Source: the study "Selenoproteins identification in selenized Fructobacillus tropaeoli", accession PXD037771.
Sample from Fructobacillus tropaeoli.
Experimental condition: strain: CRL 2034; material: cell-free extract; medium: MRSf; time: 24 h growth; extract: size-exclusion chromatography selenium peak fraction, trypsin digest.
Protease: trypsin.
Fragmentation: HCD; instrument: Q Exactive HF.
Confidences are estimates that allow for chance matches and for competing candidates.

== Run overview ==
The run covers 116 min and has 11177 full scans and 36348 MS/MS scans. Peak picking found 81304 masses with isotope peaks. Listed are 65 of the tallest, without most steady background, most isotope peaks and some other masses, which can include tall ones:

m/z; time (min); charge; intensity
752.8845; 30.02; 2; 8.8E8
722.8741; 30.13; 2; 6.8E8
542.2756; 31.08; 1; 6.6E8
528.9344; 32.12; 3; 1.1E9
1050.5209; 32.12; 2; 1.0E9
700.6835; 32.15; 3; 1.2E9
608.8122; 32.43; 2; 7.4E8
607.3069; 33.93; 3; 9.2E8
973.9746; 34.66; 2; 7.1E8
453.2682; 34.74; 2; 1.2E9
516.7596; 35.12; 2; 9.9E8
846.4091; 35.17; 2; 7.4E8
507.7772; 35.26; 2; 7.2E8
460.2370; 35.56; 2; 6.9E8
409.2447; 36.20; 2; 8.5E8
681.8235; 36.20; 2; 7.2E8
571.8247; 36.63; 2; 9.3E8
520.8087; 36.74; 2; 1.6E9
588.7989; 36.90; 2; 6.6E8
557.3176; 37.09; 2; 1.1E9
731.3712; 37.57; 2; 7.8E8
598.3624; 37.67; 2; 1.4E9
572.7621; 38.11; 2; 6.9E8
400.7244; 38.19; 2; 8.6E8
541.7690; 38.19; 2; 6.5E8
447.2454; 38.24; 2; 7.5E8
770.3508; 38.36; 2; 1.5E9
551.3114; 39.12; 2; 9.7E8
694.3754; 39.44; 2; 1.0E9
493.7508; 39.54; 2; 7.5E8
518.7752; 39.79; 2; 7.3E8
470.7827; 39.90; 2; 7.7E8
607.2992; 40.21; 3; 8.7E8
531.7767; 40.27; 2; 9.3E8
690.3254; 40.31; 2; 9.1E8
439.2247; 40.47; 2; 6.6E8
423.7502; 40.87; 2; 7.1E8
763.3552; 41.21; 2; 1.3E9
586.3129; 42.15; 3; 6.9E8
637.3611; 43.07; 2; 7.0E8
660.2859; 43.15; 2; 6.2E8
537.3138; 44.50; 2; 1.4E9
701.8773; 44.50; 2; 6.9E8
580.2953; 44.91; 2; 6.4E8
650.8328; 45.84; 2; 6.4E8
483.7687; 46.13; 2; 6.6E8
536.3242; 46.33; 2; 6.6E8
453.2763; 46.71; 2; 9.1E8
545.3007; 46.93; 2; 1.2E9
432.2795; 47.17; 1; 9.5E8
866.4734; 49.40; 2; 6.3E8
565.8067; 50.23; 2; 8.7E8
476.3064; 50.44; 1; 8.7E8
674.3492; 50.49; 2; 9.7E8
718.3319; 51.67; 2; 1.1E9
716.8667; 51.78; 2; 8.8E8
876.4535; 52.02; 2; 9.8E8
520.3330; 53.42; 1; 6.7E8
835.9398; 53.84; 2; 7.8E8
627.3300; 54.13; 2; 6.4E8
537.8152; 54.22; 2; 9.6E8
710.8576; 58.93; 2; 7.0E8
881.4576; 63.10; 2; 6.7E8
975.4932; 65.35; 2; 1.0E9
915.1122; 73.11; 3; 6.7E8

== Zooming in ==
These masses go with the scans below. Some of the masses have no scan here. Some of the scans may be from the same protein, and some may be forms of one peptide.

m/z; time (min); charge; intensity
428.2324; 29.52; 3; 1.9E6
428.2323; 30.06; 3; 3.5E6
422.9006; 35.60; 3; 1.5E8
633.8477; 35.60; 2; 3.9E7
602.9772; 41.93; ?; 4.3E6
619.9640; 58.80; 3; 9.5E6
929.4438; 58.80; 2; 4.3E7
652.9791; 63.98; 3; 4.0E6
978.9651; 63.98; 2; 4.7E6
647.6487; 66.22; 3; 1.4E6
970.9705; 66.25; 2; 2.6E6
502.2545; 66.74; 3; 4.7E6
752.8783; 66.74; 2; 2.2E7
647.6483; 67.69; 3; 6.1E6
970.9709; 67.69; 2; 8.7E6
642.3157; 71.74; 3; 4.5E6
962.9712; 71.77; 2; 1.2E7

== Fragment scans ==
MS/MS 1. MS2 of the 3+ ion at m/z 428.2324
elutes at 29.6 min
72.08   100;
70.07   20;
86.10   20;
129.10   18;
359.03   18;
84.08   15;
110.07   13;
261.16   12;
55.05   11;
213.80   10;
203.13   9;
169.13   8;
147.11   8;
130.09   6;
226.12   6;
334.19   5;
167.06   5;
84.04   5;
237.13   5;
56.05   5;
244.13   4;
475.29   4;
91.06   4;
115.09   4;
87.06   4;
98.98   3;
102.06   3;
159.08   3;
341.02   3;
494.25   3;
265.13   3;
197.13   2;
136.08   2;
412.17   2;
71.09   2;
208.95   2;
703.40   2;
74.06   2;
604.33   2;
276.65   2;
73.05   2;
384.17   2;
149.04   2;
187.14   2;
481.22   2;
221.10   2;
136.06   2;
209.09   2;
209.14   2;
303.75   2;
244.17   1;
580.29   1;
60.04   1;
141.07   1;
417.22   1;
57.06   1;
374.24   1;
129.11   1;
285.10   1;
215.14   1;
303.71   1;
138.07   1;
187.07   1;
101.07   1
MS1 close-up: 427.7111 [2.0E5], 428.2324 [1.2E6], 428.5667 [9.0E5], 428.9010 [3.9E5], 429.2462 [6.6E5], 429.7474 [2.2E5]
Peak assignments: 72.08 immonium V | 70.07 immonium P | 86.10 immonium L/I | 129.10 y1-H2O | 84.08 immonium K-NH3 | 110.07 immonium H | 261.16 y2 | 169.13 a2 | 147.11 y1 | 130.09 y1-NH3 | 334.19 internal PVH | 84.04 immonium E-H2O | 237.13 internal VH | 244.13 y2-NH3 | 475.29 y4 | 87.06 immonium N | 102.06 immonium E | 494.25 y8++ | 197.13 b2 | 703.40 y6 | 74.06 y1++ | 604.33 y5 | 384.17 internal VHM[+15.9949] | 187.14 internal TI-CO | 481.22 internal PVHM[+15.9949] | 209.14 internal VH-CO | 580.29 b5 | 374.24 y3 | 285.10 internal HM[+15.9949] | 215.14 internal TI
Top hit: VPVHM[+15.9949]VETINK
How sure: 99%
From: RNA polymerase sigma factor SigA (sigA, A0A3F3GWJ7)

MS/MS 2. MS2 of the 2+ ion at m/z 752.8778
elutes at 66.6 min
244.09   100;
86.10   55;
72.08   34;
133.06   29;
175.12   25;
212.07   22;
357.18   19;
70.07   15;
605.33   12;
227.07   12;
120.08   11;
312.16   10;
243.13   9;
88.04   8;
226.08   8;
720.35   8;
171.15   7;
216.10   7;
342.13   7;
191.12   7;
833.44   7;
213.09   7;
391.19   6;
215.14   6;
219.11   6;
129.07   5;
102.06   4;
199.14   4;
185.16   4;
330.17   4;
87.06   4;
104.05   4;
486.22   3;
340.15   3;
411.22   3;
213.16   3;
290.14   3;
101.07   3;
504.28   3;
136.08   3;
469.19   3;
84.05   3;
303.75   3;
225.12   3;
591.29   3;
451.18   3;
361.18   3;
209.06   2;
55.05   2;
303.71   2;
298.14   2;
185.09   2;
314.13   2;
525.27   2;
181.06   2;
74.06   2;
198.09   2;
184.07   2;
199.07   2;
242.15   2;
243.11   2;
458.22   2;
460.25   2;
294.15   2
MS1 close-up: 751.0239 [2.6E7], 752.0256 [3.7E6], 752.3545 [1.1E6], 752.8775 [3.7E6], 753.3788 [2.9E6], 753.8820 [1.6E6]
Peak assignments: 244.09 b2 | 86.10 immonium L/I | 72.08 immonium V | 175.12 y1 | 357.18 b3 | 605.33 y5 | 227.07 b2-NH3 | 312.16 internal LES-H2O | 243.13 internal LE | 88.04 a1 | 226.08 b2-H2O | 720.35 y6 | 216.10 a2 | 833.44 y7 | 391.19 y3 | 215.14 internal TL | 102.06 immonium E | 185.16 internal VL-CO | 330.17 internal LES | 486.22 b4 | 340.15 b3-NH3 | 213.16 internal VL | 290.14 y2 | 101.07 immonium Q | 504.28 y4 | 469.19 b4-NH3 | 84.05 immonium E-H2O | 225.12 internal LE-H2O | 74.06 immonium T | 242.15 internal QL | 458.22 a4
Top hit: DQLESVLDTLTDR
How sure: 99%
From: RNA polymerase sigma factor SigA (sigA, A0A3F3GWJ7)

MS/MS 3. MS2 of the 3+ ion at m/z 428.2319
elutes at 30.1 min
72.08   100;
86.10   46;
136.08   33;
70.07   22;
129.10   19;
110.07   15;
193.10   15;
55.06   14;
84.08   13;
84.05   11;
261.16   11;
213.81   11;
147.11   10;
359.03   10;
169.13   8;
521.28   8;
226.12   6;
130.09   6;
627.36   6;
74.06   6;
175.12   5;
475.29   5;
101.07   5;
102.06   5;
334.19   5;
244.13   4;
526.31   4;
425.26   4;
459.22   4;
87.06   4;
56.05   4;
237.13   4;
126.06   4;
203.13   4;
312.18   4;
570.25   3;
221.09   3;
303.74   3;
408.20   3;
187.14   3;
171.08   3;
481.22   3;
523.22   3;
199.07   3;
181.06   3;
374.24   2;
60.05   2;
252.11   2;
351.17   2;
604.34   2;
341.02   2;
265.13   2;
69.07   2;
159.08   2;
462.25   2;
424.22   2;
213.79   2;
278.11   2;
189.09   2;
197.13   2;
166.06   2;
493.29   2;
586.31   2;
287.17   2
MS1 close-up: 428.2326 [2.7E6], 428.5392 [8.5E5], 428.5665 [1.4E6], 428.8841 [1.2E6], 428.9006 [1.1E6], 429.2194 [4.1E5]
Same precursor as scan 1 and at about the same time. Recurring here: that scan's b2, y1, y1++, y2, y3, y4 and y5.
Peak assignments: 72.08 immonium V | 86.10 immonium L/I | 70.07 immonium P | 129.10 y1-H2O | 110.07 immonium H | 84.08 immonium K-NH3 | 84.05 immonium E-H2O | 261.16 y2 | 147.11 y1 | 169.13 a2 | 130.09 y1-NH3 | 74.06 y1++ | 475.29 y4 | 102.06 immonium E | 334.19 internal PVH | 244.13 y2-NH3 | 87.06 immonium N | 237.13 internal VH | 481.22 internal PVHM[+15.9949] | 374.24 y3 | 604.34 y5 | 197.13 b2 | 586.31 y5-H2O
Top hit: VPVHM[+15.9949]VETINK
How sure: 99%
From: RNA polymerase sigma factor SigA (sigA, A0A3F3GWJ7)

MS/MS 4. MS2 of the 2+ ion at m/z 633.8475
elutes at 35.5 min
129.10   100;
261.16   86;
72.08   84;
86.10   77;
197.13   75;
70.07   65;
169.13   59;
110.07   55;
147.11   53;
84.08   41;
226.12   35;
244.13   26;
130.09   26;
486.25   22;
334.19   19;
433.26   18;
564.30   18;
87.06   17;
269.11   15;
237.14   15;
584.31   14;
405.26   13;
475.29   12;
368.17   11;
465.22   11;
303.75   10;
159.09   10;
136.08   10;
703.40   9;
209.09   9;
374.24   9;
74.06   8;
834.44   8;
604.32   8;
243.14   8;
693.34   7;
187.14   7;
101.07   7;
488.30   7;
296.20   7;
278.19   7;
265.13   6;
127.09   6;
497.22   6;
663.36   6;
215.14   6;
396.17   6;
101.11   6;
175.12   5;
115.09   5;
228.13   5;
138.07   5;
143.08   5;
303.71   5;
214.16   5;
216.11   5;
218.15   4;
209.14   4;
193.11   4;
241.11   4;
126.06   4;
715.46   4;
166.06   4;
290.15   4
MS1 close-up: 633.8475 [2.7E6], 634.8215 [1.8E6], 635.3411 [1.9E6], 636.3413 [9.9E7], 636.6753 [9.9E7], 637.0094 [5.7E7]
Relative to scan 3, the neutral mass is about 15.99 Da lighter. Recurring here: that scan's b2, y1, y2, y3, y4 and y5.
Peak assignments: 129.10 y1-H2O | 261.16 y2 | 72.08 immonium V | 86.10 immonium L/I | 197.13 b2 | 70.07 immonium P | 169.13 a2 | 110.07 immonium H | 147.11 y1 | 84.08 immonium K-NH3 | 244.13 y2-NH3 | 130.09 y1-NH3 | 486.25 y8++ | 334.19 internal PVH | 433.26 b4 | 564.30 b5 | 87.06 immonium N | 269.11 internal HM | 237.14 internal VH | 584.31 y10++ | 405.26 a4 | 475.29 y4 | 368.17 internal VHM | 703.40 y6 | 374.24 y3 | 74.06 immonium T | 834.44 y7 | 604.32 y5 | 243.14 y2-H2O | 693.34 internal PVHMVE | 187.14 internal TI-CO | 296.20 b3 | 278.19 b3-H2O | 497.22 internal HMVE | 663.36 b6 | 215.14 internal TI | 101.11 immonium K | 228.13 internal IN | 209.14 internal VH-CO | 241.11 internal HM-CO
Top hit: VPVHMVETINK
How sure: 99%
From: RNA polymerase sigma factor SigA (sigA, A0A3F3GWJ7)

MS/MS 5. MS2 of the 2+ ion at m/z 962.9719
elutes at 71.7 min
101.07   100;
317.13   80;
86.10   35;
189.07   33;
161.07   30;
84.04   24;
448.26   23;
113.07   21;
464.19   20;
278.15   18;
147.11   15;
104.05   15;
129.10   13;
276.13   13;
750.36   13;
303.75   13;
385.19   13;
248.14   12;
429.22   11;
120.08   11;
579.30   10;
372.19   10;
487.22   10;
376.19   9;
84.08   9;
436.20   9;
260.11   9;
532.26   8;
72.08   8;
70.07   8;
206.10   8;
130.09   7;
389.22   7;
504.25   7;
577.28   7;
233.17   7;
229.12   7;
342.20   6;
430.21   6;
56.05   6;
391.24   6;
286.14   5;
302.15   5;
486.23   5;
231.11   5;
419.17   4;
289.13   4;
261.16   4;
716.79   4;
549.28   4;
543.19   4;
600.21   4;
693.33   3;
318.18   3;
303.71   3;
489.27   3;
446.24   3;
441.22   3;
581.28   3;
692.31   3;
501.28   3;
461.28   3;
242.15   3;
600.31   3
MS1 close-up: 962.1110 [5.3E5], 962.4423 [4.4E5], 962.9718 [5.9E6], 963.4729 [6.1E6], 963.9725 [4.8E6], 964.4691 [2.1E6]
Peak assignments: 101.07 immonium Q | 317.13 b3 | 86.10 immonium L/I | 189.07 b2 | 161.07 a2 | 84.04 immonium E-H2O | 448.26 y4 | 464.19 b4 | 278.15 y2 | 147.11 y1 | 104.05 immonium M | 129.10 y1-H2O | 276.13 internal QF | 750.36 y7 | 248.14 internal QF-CO | 120.08 immonium F | 579.30 y5 | 376.19 internal FLD | 84.08 immonium K-NH3 | 436.20 a4 | 260.11 internal MQ | 130.09 y1-NH3 | 389.22 internal QFL | 504.25 internal QFLD | 577.28 b5 | 233.17 internal FL-CO | 229.12 internal LD | 342.20 internal LDL | 391.24 y3 | 302.15 internal MGL | 289.13 a3 | 261.16 internal FL | 549.28 a5 | 489.27 internal FLDL | 692.31 b6 | 242.15 internal IQ
Top hit: GMQFLDLIQEGNMGLMK
How sure: 99%
From: RNA polymerase sigma factor SigA (sigA, A0A3F3GWJ7)

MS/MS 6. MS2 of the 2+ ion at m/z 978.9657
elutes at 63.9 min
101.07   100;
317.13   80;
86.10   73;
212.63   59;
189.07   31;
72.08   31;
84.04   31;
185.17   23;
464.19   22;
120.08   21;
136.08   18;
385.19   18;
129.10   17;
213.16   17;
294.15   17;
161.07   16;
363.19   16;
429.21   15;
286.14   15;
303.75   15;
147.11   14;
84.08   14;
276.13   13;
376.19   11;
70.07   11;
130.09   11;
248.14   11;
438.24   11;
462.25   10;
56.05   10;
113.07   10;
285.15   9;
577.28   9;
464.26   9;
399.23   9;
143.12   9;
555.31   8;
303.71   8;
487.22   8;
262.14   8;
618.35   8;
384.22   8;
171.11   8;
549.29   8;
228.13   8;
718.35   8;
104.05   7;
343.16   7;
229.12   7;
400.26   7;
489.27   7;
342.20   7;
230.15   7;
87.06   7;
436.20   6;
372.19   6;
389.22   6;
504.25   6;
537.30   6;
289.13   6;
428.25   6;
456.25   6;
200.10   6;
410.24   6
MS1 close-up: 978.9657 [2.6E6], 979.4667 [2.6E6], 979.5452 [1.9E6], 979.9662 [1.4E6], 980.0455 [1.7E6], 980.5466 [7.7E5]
Against scan 5, this peptide measures about 31.99 Da heavier. Shared peaks include scan 5's b2, b3, b4, b5 and y1.
Peak assignments: 101.07 immonium Q | 317.13 b3 | 86.10 immonium L/I | 189.07 b2 | 84.04 immonium E-H2O | 464.19 b4 | 120.08 immonium F | 129.10 y1-H2O | 294.15 y2 | 161.07 a2 | 147.11 y1 | 84.08 immonium K-NH3 | 376.19 internal FLD | 130.09 y1-NH3 | 577.28 b5 | 464.26 y4 | 549.29 a5 | 104.05 immonium M | 400.26 y4-CH4SO | 489.27 internal FLDL | 342.20 internal LDL | 230.15 y2-CH4SO | 87.06 immonium N | 436.20 a4 | 389.22 y3-H2O | 504.25 internal QFLD | 289.13 a3
Top hit: GMQFLDLIQEGNM[+15.9949]GLM[+15.9949]K
How sure: 90%
From: RNA polymerase sigma factor SigA (sigA, A0A3F3GWJ7)

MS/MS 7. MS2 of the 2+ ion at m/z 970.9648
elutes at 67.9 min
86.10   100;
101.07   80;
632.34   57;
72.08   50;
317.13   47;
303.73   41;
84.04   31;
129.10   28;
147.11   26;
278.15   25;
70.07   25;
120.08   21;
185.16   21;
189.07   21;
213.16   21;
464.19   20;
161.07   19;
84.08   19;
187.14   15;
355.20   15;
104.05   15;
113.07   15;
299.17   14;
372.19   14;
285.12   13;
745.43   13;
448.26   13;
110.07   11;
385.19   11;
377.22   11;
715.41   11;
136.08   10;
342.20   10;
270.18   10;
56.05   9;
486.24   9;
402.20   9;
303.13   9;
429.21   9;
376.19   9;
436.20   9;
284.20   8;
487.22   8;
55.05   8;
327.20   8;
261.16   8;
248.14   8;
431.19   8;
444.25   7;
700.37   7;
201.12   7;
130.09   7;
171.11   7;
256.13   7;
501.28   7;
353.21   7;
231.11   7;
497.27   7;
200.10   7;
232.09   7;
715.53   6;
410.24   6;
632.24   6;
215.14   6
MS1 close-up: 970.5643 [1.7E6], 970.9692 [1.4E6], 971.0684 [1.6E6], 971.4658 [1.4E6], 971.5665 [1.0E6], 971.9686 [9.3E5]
Compared with scan 6, the neutral mass is about 16.00 Da lighter. Recurring here: scan 6's b2, b3, b4 and y1. Shifted by that mass: that scan's y2 to 278.15, y4 to 448.26.
Peak assignments: 86.10 immonium L/I | 101.07 immonium Q | 317.13 b3 | 84.04 immonium E-H2O | 129.10 y1-H2O | 147.11 y1 | 278.15 y2 | 120.08 immonium F | 189.07 b2 | 464.19 b4 | 161.07 a2 | 84.08 immonium K-NH3 | 104.05 immonium M | 448.26 y4 | 342.20 internal LDL | 376.19 internal FLD | 436.20 a4 | 130.09 y1-NH3
Top hit: GMQFLDLIQEGNM[+15.9949]GLMK
How sure: 90%
From: RNA polymerase sigma factor SigA (sigA, A0A3F3GWJ7)

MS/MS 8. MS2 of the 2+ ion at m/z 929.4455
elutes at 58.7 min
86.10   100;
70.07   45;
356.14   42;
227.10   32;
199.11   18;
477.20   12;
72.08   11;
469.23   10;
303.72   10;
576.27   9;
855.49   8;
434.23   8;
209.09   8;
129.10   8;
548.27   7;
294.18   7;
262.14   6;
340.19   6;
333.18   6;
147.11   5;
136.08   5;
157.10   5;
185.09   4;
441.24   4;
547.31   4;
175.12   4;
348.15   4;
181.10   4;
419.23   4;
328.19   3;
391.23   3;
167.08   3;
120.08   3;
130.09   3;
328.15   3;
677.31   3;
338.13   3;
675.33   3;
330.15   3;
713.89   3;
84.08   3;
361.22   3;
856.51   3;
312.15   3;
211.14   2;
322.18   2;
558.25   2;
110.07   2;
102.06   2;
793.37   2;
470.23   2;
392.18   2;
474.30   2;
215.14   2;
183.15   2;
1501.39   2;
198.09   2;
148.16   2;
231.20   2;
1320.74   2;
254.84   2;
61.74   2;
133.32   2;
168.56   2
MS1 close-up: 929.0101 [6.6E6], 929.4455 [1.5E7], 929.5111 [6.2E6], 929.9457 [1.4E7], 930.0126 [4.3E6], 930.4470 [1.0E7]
Peak assignments: 86.10 immonium L/I | 70.07 immonium P | 356.14 internal PEE | 227.10 b2 | 199.11 a2 | 469.23 internal LPEE | 434.23 y4 | 209.09 b2-H2O | 129.10 y1-H2O | 548.27 b5-H2O | 262.14 y2 | 340.19 b3 | 333.18 y3 | 147.11 y1 | 547.31 y5 | 419.23 b4-H2O | 130.09 y1-NH3 | 677.31 b6-H2O | 338.13 internal PEE-H2O | 84.08 immonium K-NH3 | 211.14 internal PL | 322.18 b3-H2O | 102.06 a1 | 793.37 y7 | 215.14 internal LT | 183.15 internal PL-CO
Top hit: EPLPEEIGAEMDLTADK
How sure: 99%
From: RNA polymerase sigma factor SigA (sigA, A0A3F3GWJ7)
Probably co-isolated: VDIPSYEVVPGQVISVR [z=2] - 175.12 y1 | 328.19 b3 | 361.22 y3 | 474.30 y4 | 675.33 b6

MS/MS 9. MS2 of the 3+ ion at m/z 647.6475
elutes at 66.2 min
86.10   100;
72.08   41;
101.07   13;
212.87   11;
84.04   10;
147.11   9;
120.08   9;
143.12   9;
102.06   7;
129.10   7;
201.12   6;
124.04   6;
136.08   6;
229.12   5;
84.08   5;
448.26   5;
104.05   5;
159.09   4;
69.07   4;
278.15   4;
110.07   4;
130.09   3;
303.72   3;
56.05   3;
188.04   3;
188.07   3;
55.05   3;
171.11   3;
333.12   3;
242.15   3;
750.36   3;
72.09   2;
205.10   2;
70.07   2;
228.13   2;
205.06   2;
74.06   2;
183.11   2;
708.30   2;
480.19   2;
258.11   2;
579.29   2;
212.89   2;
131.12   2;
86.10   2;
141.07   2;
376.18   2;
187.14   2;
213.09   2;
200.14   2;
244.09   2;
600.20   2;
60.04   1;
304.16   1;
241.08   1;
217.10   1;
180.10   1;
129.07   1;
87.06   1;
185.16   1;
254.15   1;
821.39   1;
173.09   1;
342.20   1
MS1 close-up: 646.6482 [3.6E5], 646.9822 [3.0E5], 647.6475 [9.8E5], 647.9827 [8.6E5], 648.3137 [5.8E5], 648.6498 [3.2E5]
Same neutral mass as scan 7, in a different charge state, but 2 min earlier. A modification may sit on another residue here, which would move the fragments between the two sites. Recurring here: that scan's y1, y2 and y4.
Peak assignments: 86.10 immonium L/I | 101.07 immonium Q | 84.04 immonium E-H2O | 147.11 y1 | 120.08 immonium F | 143.12 internal GL-CO | 102.06 immonium E | 129.10 y1-H2O | 201.12 internal LD-CO | 229.12 internal LD | 84.08 immonium K-NH3 | 448.26 y4 | 104.05 immonium M | 278.15 y2 | 130.09 y1-NH3 | 171.11 internal GL | 333.12 b3 | 242.15 internal IQ | 750.36 y7 | 205.06 b2 | 74.06 y1++ | 708.30 b6 | 480.19 b4 | 258.11 internal QE | 579.29 y5 | 141.07 b2-CH4SO | 376.18 internal FLD | 87.06 immonium N | 821.39 b7 | 342.20 internal LDL
Top hit: GM[+15.9949]QFLDLIQEGNMGLMK
How sure: 99%
From: RNA polymerase sigma factor SigA (sigA, A0A3F3GWJ7)

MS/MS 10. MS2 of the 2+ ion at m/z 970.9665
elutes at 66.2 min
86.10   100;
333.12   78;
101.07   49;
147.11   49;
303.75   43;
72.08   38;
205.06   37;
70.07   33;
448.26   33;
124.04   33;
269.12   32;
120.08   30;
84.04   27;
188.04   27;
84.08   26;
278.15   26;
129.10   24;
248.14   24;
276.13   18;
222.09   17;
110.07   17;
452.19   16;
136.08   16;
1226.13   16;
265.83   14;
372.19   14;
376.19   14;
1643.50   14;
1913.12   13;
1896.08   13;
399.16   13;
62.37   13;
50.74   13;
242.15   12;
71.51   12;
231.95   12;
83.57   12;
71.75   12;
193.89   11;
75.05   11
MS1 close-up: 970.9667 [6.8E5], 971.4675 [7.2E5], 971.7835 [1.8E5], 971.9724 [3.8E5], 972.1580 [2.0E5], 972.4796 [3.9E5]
The same neutral mass as scan 9, in a different charge state and at about the same time. The peaks in common include that scan's b2, b3, y1, y2 and y4.
Peak assignments: 86.10 immonium L/I | 333.12 b3 | 101.07 immonium Q | 147.11 y1 | 205.06 b2 | 448.26 y4 | 269.12 b3-CH4SO | 120.08 immonium F | 84.04 immonium E-H2O | 84.08 immonium K-NH3 | 278.15 y2 | 129.10 y1-H2O | 376.19 internal FLD
Top hit: GM[+15.9949]QFLDLIQEGNMGLMK
How sure: 90%
From: RNA polymerase sigma factor SigA (sigA, A0A3F3GWJ7)

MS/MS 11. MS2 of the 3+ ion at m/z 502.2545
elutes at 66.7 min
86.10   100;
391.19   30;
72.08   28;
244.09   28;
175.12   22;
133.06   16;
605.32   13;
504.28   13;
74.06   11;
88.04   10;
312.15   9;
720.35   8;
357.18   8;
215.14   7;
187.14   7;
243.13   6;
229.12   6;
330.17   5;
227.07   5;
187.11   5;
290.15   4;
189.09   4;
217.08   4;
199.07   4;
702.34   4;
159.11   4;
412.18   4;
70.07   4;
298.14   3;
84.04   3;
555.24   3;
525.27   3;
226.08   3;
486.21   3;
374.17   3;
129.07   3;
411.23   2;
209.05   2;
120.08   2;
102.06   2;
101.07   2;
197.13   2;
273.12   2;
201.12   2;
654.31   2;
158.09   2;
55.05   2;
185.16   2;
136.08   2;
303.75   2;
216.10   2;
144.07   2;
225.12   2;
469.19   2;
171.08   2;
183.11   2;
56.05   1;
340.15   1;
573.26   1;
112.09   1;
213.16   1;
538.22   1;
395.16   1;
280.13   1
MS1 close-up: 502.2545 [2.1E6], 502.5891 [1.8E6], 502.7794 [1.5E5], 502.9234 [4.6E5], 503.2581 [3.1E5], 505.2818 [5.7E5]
Same neutral mass as scan 2, at another charge and at about the same time. Recurring here: scan 2's b2, b3, y1, y2, y3, y4, y5 and y6.
Peak assignments: 86.10 immonium L/I | 391.19 y3 | 72.08 immonium V | 244.09 b2 | 175.12 y1 | 605.32 y5 | 504.28 y4 | 74.06 immonium T | 88.04 a1 | 312.15 internal LES-H2O | 720.35 y6 | 357.18 b3 | 215.14 internal TL | 187.14 internal TL-CO | 243.13 internal LE | 229.12 internal LD | 330.17 internal LES | 227.07 b2-NH3 | 187.11 internal SV | 290.15 y2 | 189.09 internal ES-CO | 217.08 internal ES | 199.07 internal ES-H2O | 702.34 y6-H2O | 159.11 internal SV-CO | 84.04 immonium E-H2O | 555.24 b5-H2O | 226.08 b2-H2O | 374.17 y3-NH3 | 102.06 immonium E | 101.07 immonium Q | 197.13 internal TL-H2O | 273.12 y2-NH3 | 201.12 internal LD-CO | 654.31 b6-H2O | 158.09 y1-NH3 | 185.16 internal VL-CO | 216.10 a2 | 225.12 internal LE-H2O | 469.19 b4-NH3 | 340.15 b3-NH3 | 112.09 immonium R-NH3 | 213.16 internal VL
Top hit: DQLESVLDTLTDR
How sure: 99%
From: RNA polymerase sigma factor SigA (sigA, A0A3F3GWJ7)

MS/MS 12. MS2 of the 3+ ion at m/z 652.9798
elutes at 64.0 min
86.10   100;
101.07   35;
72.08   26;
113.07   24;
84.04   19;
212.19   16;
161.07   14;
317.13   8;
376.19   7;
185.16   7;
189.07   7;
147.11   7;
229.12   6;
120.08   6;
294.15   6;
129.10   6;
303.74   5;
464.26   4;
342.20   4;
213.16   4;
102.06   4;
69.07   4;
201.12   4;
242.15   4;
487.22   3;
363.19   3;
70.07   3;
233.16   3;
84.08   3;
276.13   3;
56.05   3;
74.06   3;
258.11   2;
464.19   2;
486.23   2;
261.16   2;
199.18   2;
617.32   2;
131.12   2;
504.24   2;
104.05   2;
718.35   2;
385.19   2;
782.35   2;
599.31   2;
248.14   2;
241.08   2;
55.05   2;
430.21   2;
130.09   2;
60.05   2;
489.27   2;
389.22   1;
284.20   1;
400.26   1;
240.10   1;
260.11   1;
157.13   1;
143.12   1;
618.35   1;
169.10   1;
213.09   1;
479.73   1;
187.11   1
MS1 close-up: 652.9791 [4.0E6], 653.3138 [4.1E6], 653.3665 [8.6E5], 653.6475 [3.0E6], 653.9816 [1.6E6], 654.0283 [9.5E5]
The same neutral mass as scan 6, in a different charge state and at about the same time. Recurring here: that scan's b2, b3, b4, y1, y2 and y4.
Peak assignments: 86.10 immonium L/I | 101.07 immonium Q | 84.04 immonium E-H2O | 161.07 a2 | 317.13 b3 | 376.19 internal FLD | 189.07 b2 | 147.11 y1 | 229.12 internal LD | 120.08 immonium F | 294.15 y2 | 129.10 y1-H2O | 464.26 y4 | 342.20 internal LDL | 102.06 immonium E | 201.12 internal LD-CO | 242.15 internal IQ | 233.16 internal FL-CO | 84.08 immonium K-NH3 | 276.13 y2-H2O | 74.06 y1++ | 258.11 internal QE | 464.19 b4 | 261.16 internal FL | 504.24 internal QFLD | 104.05 immonium M | 782.35 y7 | 130.09 y1-NH3 | 489.27 internal FLDL | 389.22 y3-H2O | 400.26 y4-CH4SO | 240.10 internal QE-H2O | 260.11 internal MQ
Top hit: GMQFLDLIQEGNM[+15.9949]GLM[+15.9949]K
How sure: 90%
From: RNA polymerase sigma factor SigA (sigA, A0A3F3GWJ7)

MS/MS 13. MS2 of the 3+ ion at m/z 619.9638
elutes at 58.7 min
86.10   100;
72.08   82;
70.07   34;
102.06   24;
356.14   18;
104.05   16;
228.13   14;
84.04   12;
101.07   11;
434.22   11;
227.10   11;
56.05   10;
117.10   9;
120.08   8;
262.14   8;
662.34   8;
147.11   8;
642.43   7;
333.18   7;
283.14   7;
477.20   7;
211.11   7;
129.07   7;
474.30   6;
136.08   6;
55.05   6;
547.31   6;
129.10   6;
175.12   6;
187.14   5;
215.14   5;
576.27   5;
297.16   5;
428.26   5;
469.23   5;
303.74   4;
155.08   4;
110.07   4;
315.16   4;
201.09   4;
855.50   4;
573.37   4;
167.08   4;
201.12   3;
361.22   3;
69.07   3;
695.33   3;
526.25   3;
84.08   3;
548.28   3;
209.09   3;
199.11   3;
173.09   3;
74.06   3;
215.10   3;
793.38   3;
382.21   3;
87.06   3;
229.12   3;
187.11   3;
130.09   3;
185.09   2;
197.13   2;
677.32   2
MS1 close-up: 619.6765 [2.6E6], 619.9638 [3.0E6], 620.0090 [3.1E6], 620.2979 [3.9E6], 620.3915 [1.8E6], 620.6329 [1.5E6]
Same neutral mass as scan 8, in a different charge state and at about the same time. Recurring here: scan 8's b2, y1, y2, y3, y4, y5 and y7.
Peak assignments: 86.10 immonium L/I | 70.07 immonium P | 102.06 a1 | 356.14 internal PEE | 104.05 immonium M | 84.04 immonium E-H2O | 101.07 internal GA-CO | 434.22 y4 | 227.10 b2 | 262.14 y2 | 662.34 y6 | 147.11 y1 | 333.18 y3 | 129.07 internal GA | 547.31 y5 | 129.10 y1-H2O | 187.14 internal LT-CO | 215.14 internal LT | 469.23 internal LPEE | 155.08 internal TA-H2O | 315.16 y3-H2O | 201.09 internal AE | 201.12 internal DL-CO | 695.33 b6 | 526.25 internal PEEIG | 84.08 immonium K-NH3 | 548.28 b5-H2O | 209.09 b2-H2O | 199.11 a2 | 173.09 internal TA | 74.06 y1++ | 793.38 y7 | 229.12 internal DL | 130.09 y1-NH3 | 197.13 internal LT-H2O | 677.32 b6-H2O
Top hit: EPLPEEIGAEMDLTADK
How sure: 99%
From: RNA polymerase sigma factor SigA (sigA, A0A3F3GWJ7)
Probably co-isolated: VDIPSYEVVPGQVISVR [z=3] - 175.12 y1 | 215.10 b2 | 361.22 y3 | 474.30 y4 | 573.37 y5 | 855.50 y8

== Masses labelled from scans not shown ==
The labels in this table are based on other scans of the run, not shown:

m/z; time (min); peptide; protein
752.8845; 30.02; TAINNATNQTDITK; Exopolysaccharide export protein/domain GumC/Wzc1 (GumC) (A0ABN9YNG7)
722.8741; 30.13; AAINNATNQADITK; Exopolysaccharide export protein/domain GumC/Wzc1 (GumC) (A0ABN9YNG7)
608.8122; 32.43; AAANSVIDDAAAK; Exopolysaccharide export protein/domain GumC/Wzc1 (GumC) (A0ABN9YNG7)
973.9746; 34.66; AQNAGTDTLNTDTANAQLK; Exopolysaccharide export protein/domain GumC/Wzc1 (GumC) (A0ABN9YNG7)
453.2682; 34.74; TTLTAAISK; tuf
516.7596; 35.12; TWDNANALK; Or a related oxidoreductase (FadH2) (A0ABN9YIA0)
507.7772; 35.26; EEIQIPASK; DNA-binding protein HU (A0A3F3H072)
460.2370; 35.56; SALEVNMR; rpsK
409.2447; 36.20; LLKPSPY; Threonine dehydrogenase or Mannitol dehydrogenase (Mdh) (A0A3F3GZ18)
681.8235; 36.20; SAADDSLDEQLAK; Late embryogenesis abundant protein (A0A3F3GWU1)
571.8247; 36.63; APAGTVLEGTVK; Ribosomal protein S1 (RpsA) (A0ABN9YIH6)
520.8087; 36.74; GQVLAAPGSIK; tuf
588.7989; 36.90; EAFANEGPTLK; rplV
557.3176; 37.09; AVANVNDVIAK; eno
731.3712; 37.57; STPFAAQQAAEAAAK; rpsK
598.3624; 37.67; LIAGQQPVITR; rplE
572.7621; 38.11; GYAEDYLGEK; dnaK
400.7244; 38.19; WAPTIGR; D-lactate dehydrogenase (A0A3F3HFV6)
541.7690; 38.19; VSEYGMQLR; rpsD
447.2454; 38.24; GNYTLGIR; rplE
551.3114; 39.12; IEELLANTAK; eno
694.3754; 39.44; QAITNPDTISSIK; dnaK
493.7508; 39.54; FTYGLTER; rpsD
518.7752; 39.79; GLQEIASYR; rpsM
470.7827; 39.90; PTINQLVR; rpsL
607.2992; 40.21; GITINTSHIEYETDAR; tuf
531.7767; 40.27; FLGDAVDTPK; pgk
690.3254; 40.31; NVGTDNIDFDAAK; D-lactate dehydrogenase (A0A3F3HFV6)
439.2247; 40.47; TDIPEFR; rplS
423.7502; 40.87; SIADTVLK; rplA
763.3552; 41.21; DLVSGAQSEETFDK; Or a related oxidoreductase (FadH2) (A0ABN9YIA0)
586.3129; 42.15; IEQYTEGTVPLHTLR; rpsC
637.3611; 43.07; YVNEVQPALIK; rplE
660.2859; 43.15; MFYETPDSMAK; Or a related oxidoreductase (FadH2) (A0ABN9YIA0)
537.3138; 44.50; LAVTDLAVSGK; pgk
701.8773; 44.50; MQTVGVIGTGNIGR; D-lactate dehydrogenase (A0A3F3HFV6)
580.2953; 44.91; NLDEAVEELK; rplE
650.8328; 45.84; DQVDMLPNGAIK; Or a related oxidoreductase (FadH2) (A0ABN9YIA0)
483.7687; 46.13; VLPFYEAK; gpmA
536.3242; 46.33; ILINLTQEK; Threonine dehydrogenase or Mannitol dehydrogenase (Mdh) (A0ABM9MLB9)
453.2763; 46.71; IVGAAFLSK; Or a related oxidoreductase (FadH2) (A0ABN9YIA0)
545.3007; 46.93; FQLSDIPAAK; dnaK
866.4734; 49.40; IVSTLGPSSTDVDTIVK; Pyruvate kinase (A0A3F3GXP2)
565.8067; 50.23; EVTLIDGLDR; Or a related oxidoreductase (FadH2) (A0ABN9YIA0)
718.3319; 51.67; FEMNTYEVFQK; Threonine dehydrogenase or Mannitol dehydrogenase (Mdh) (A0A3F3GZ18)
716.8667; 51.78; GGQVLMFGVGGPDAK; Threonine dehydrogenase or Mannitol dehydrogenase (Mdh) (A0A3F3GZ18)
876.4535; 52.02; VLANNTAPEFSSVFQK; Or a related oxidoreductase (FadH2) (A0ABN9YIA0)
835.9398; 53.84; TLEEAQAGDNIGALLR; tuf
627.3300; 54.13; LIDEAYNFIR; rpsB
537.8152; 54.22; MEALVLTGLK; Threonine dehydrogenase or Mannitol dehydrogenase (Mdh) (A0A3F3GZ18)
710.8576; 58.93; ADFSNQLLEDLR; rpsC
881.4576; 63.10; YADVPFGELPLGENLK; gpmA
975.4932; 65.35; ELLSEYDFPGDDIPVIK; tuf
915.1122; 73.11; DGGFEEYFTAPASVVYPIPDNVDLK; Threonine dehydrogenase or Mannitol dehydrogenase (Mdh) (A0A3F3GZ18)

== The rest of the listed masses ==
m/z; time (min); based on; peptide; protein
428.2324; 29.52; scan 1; VPVHM[+15.9949]VETINK; sigA
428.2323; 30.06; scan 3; VPVHM[+15.9949]VETINK; sigA
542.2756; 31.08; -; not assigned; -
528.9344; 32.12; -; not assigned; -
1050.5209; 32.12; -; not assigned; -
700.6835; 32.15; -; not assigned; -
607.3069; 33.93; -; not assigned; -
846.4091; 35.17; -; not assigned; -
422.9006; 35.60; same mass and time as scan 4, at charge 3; VPVHMVETINK; sigA
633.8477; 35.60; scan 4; VPVHMVETINK; sigA
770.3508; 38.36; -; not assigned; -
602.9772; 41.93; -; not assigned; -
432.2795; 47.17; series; likely a PEG-type polymer or detergent, in a series 44.026 Da apart in neutral mass; -
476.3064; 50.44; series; likely a PEG-type polymer or detergent, in a series 44.026 Da apart in neutral mass; -
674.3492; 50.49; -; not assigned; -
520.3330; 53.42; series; likely a PEG-type polymer or detergent, in a series 44.026 Da apart in neutral mass; -
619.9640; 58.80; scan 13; EPLPEEIGAEMDLTADK; sigA
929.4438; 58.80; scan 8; EPLPEEIGAEMDLTADK; sigA
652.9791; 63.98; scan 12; GMQFLDLIQEGNM[+15.9949]GLM[+15.9949]K; sigA
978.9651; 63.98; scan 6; GMQFLDLIQEGNM[+15.9949]GLM[+15.9949]K; sigA
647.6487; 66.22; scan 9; GM[+15.9949]QFLDLIQEGNMGLMK; sigA
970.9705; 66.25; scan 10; GM[+15.9949]QFLDLIQEGNMGLMK; sigA
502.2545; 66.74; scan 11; DQLESVLDTLTDR; sigA
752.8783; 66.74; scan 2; DQLESVLDTLTDR; sigA
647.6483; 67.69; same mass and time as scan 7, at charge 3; GMQFLDLIQEGNM[+15.9949]GLMK; sigA
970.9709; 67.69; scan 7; GMQFLDLIQEGNM[+15.9949]GLMK; sigA
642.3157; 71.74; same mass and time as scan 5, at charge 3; GMQFLDLIQEGNMGLMK; sigA
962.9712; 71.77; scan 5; GMQFLDLIQEGNMGLMK; sigA

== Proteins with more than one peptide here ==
- Scans 1, 2, 3, 4, 5, 6, 7, 8, 9, 10, 11, 12 and 13: 4 peptides of RNA polymerase sigma factor SigA (sigA, A0A3F3GWJ7). These scans cover residues 213-229, 267-277, 292-308 and 357-369 of its 429 residues.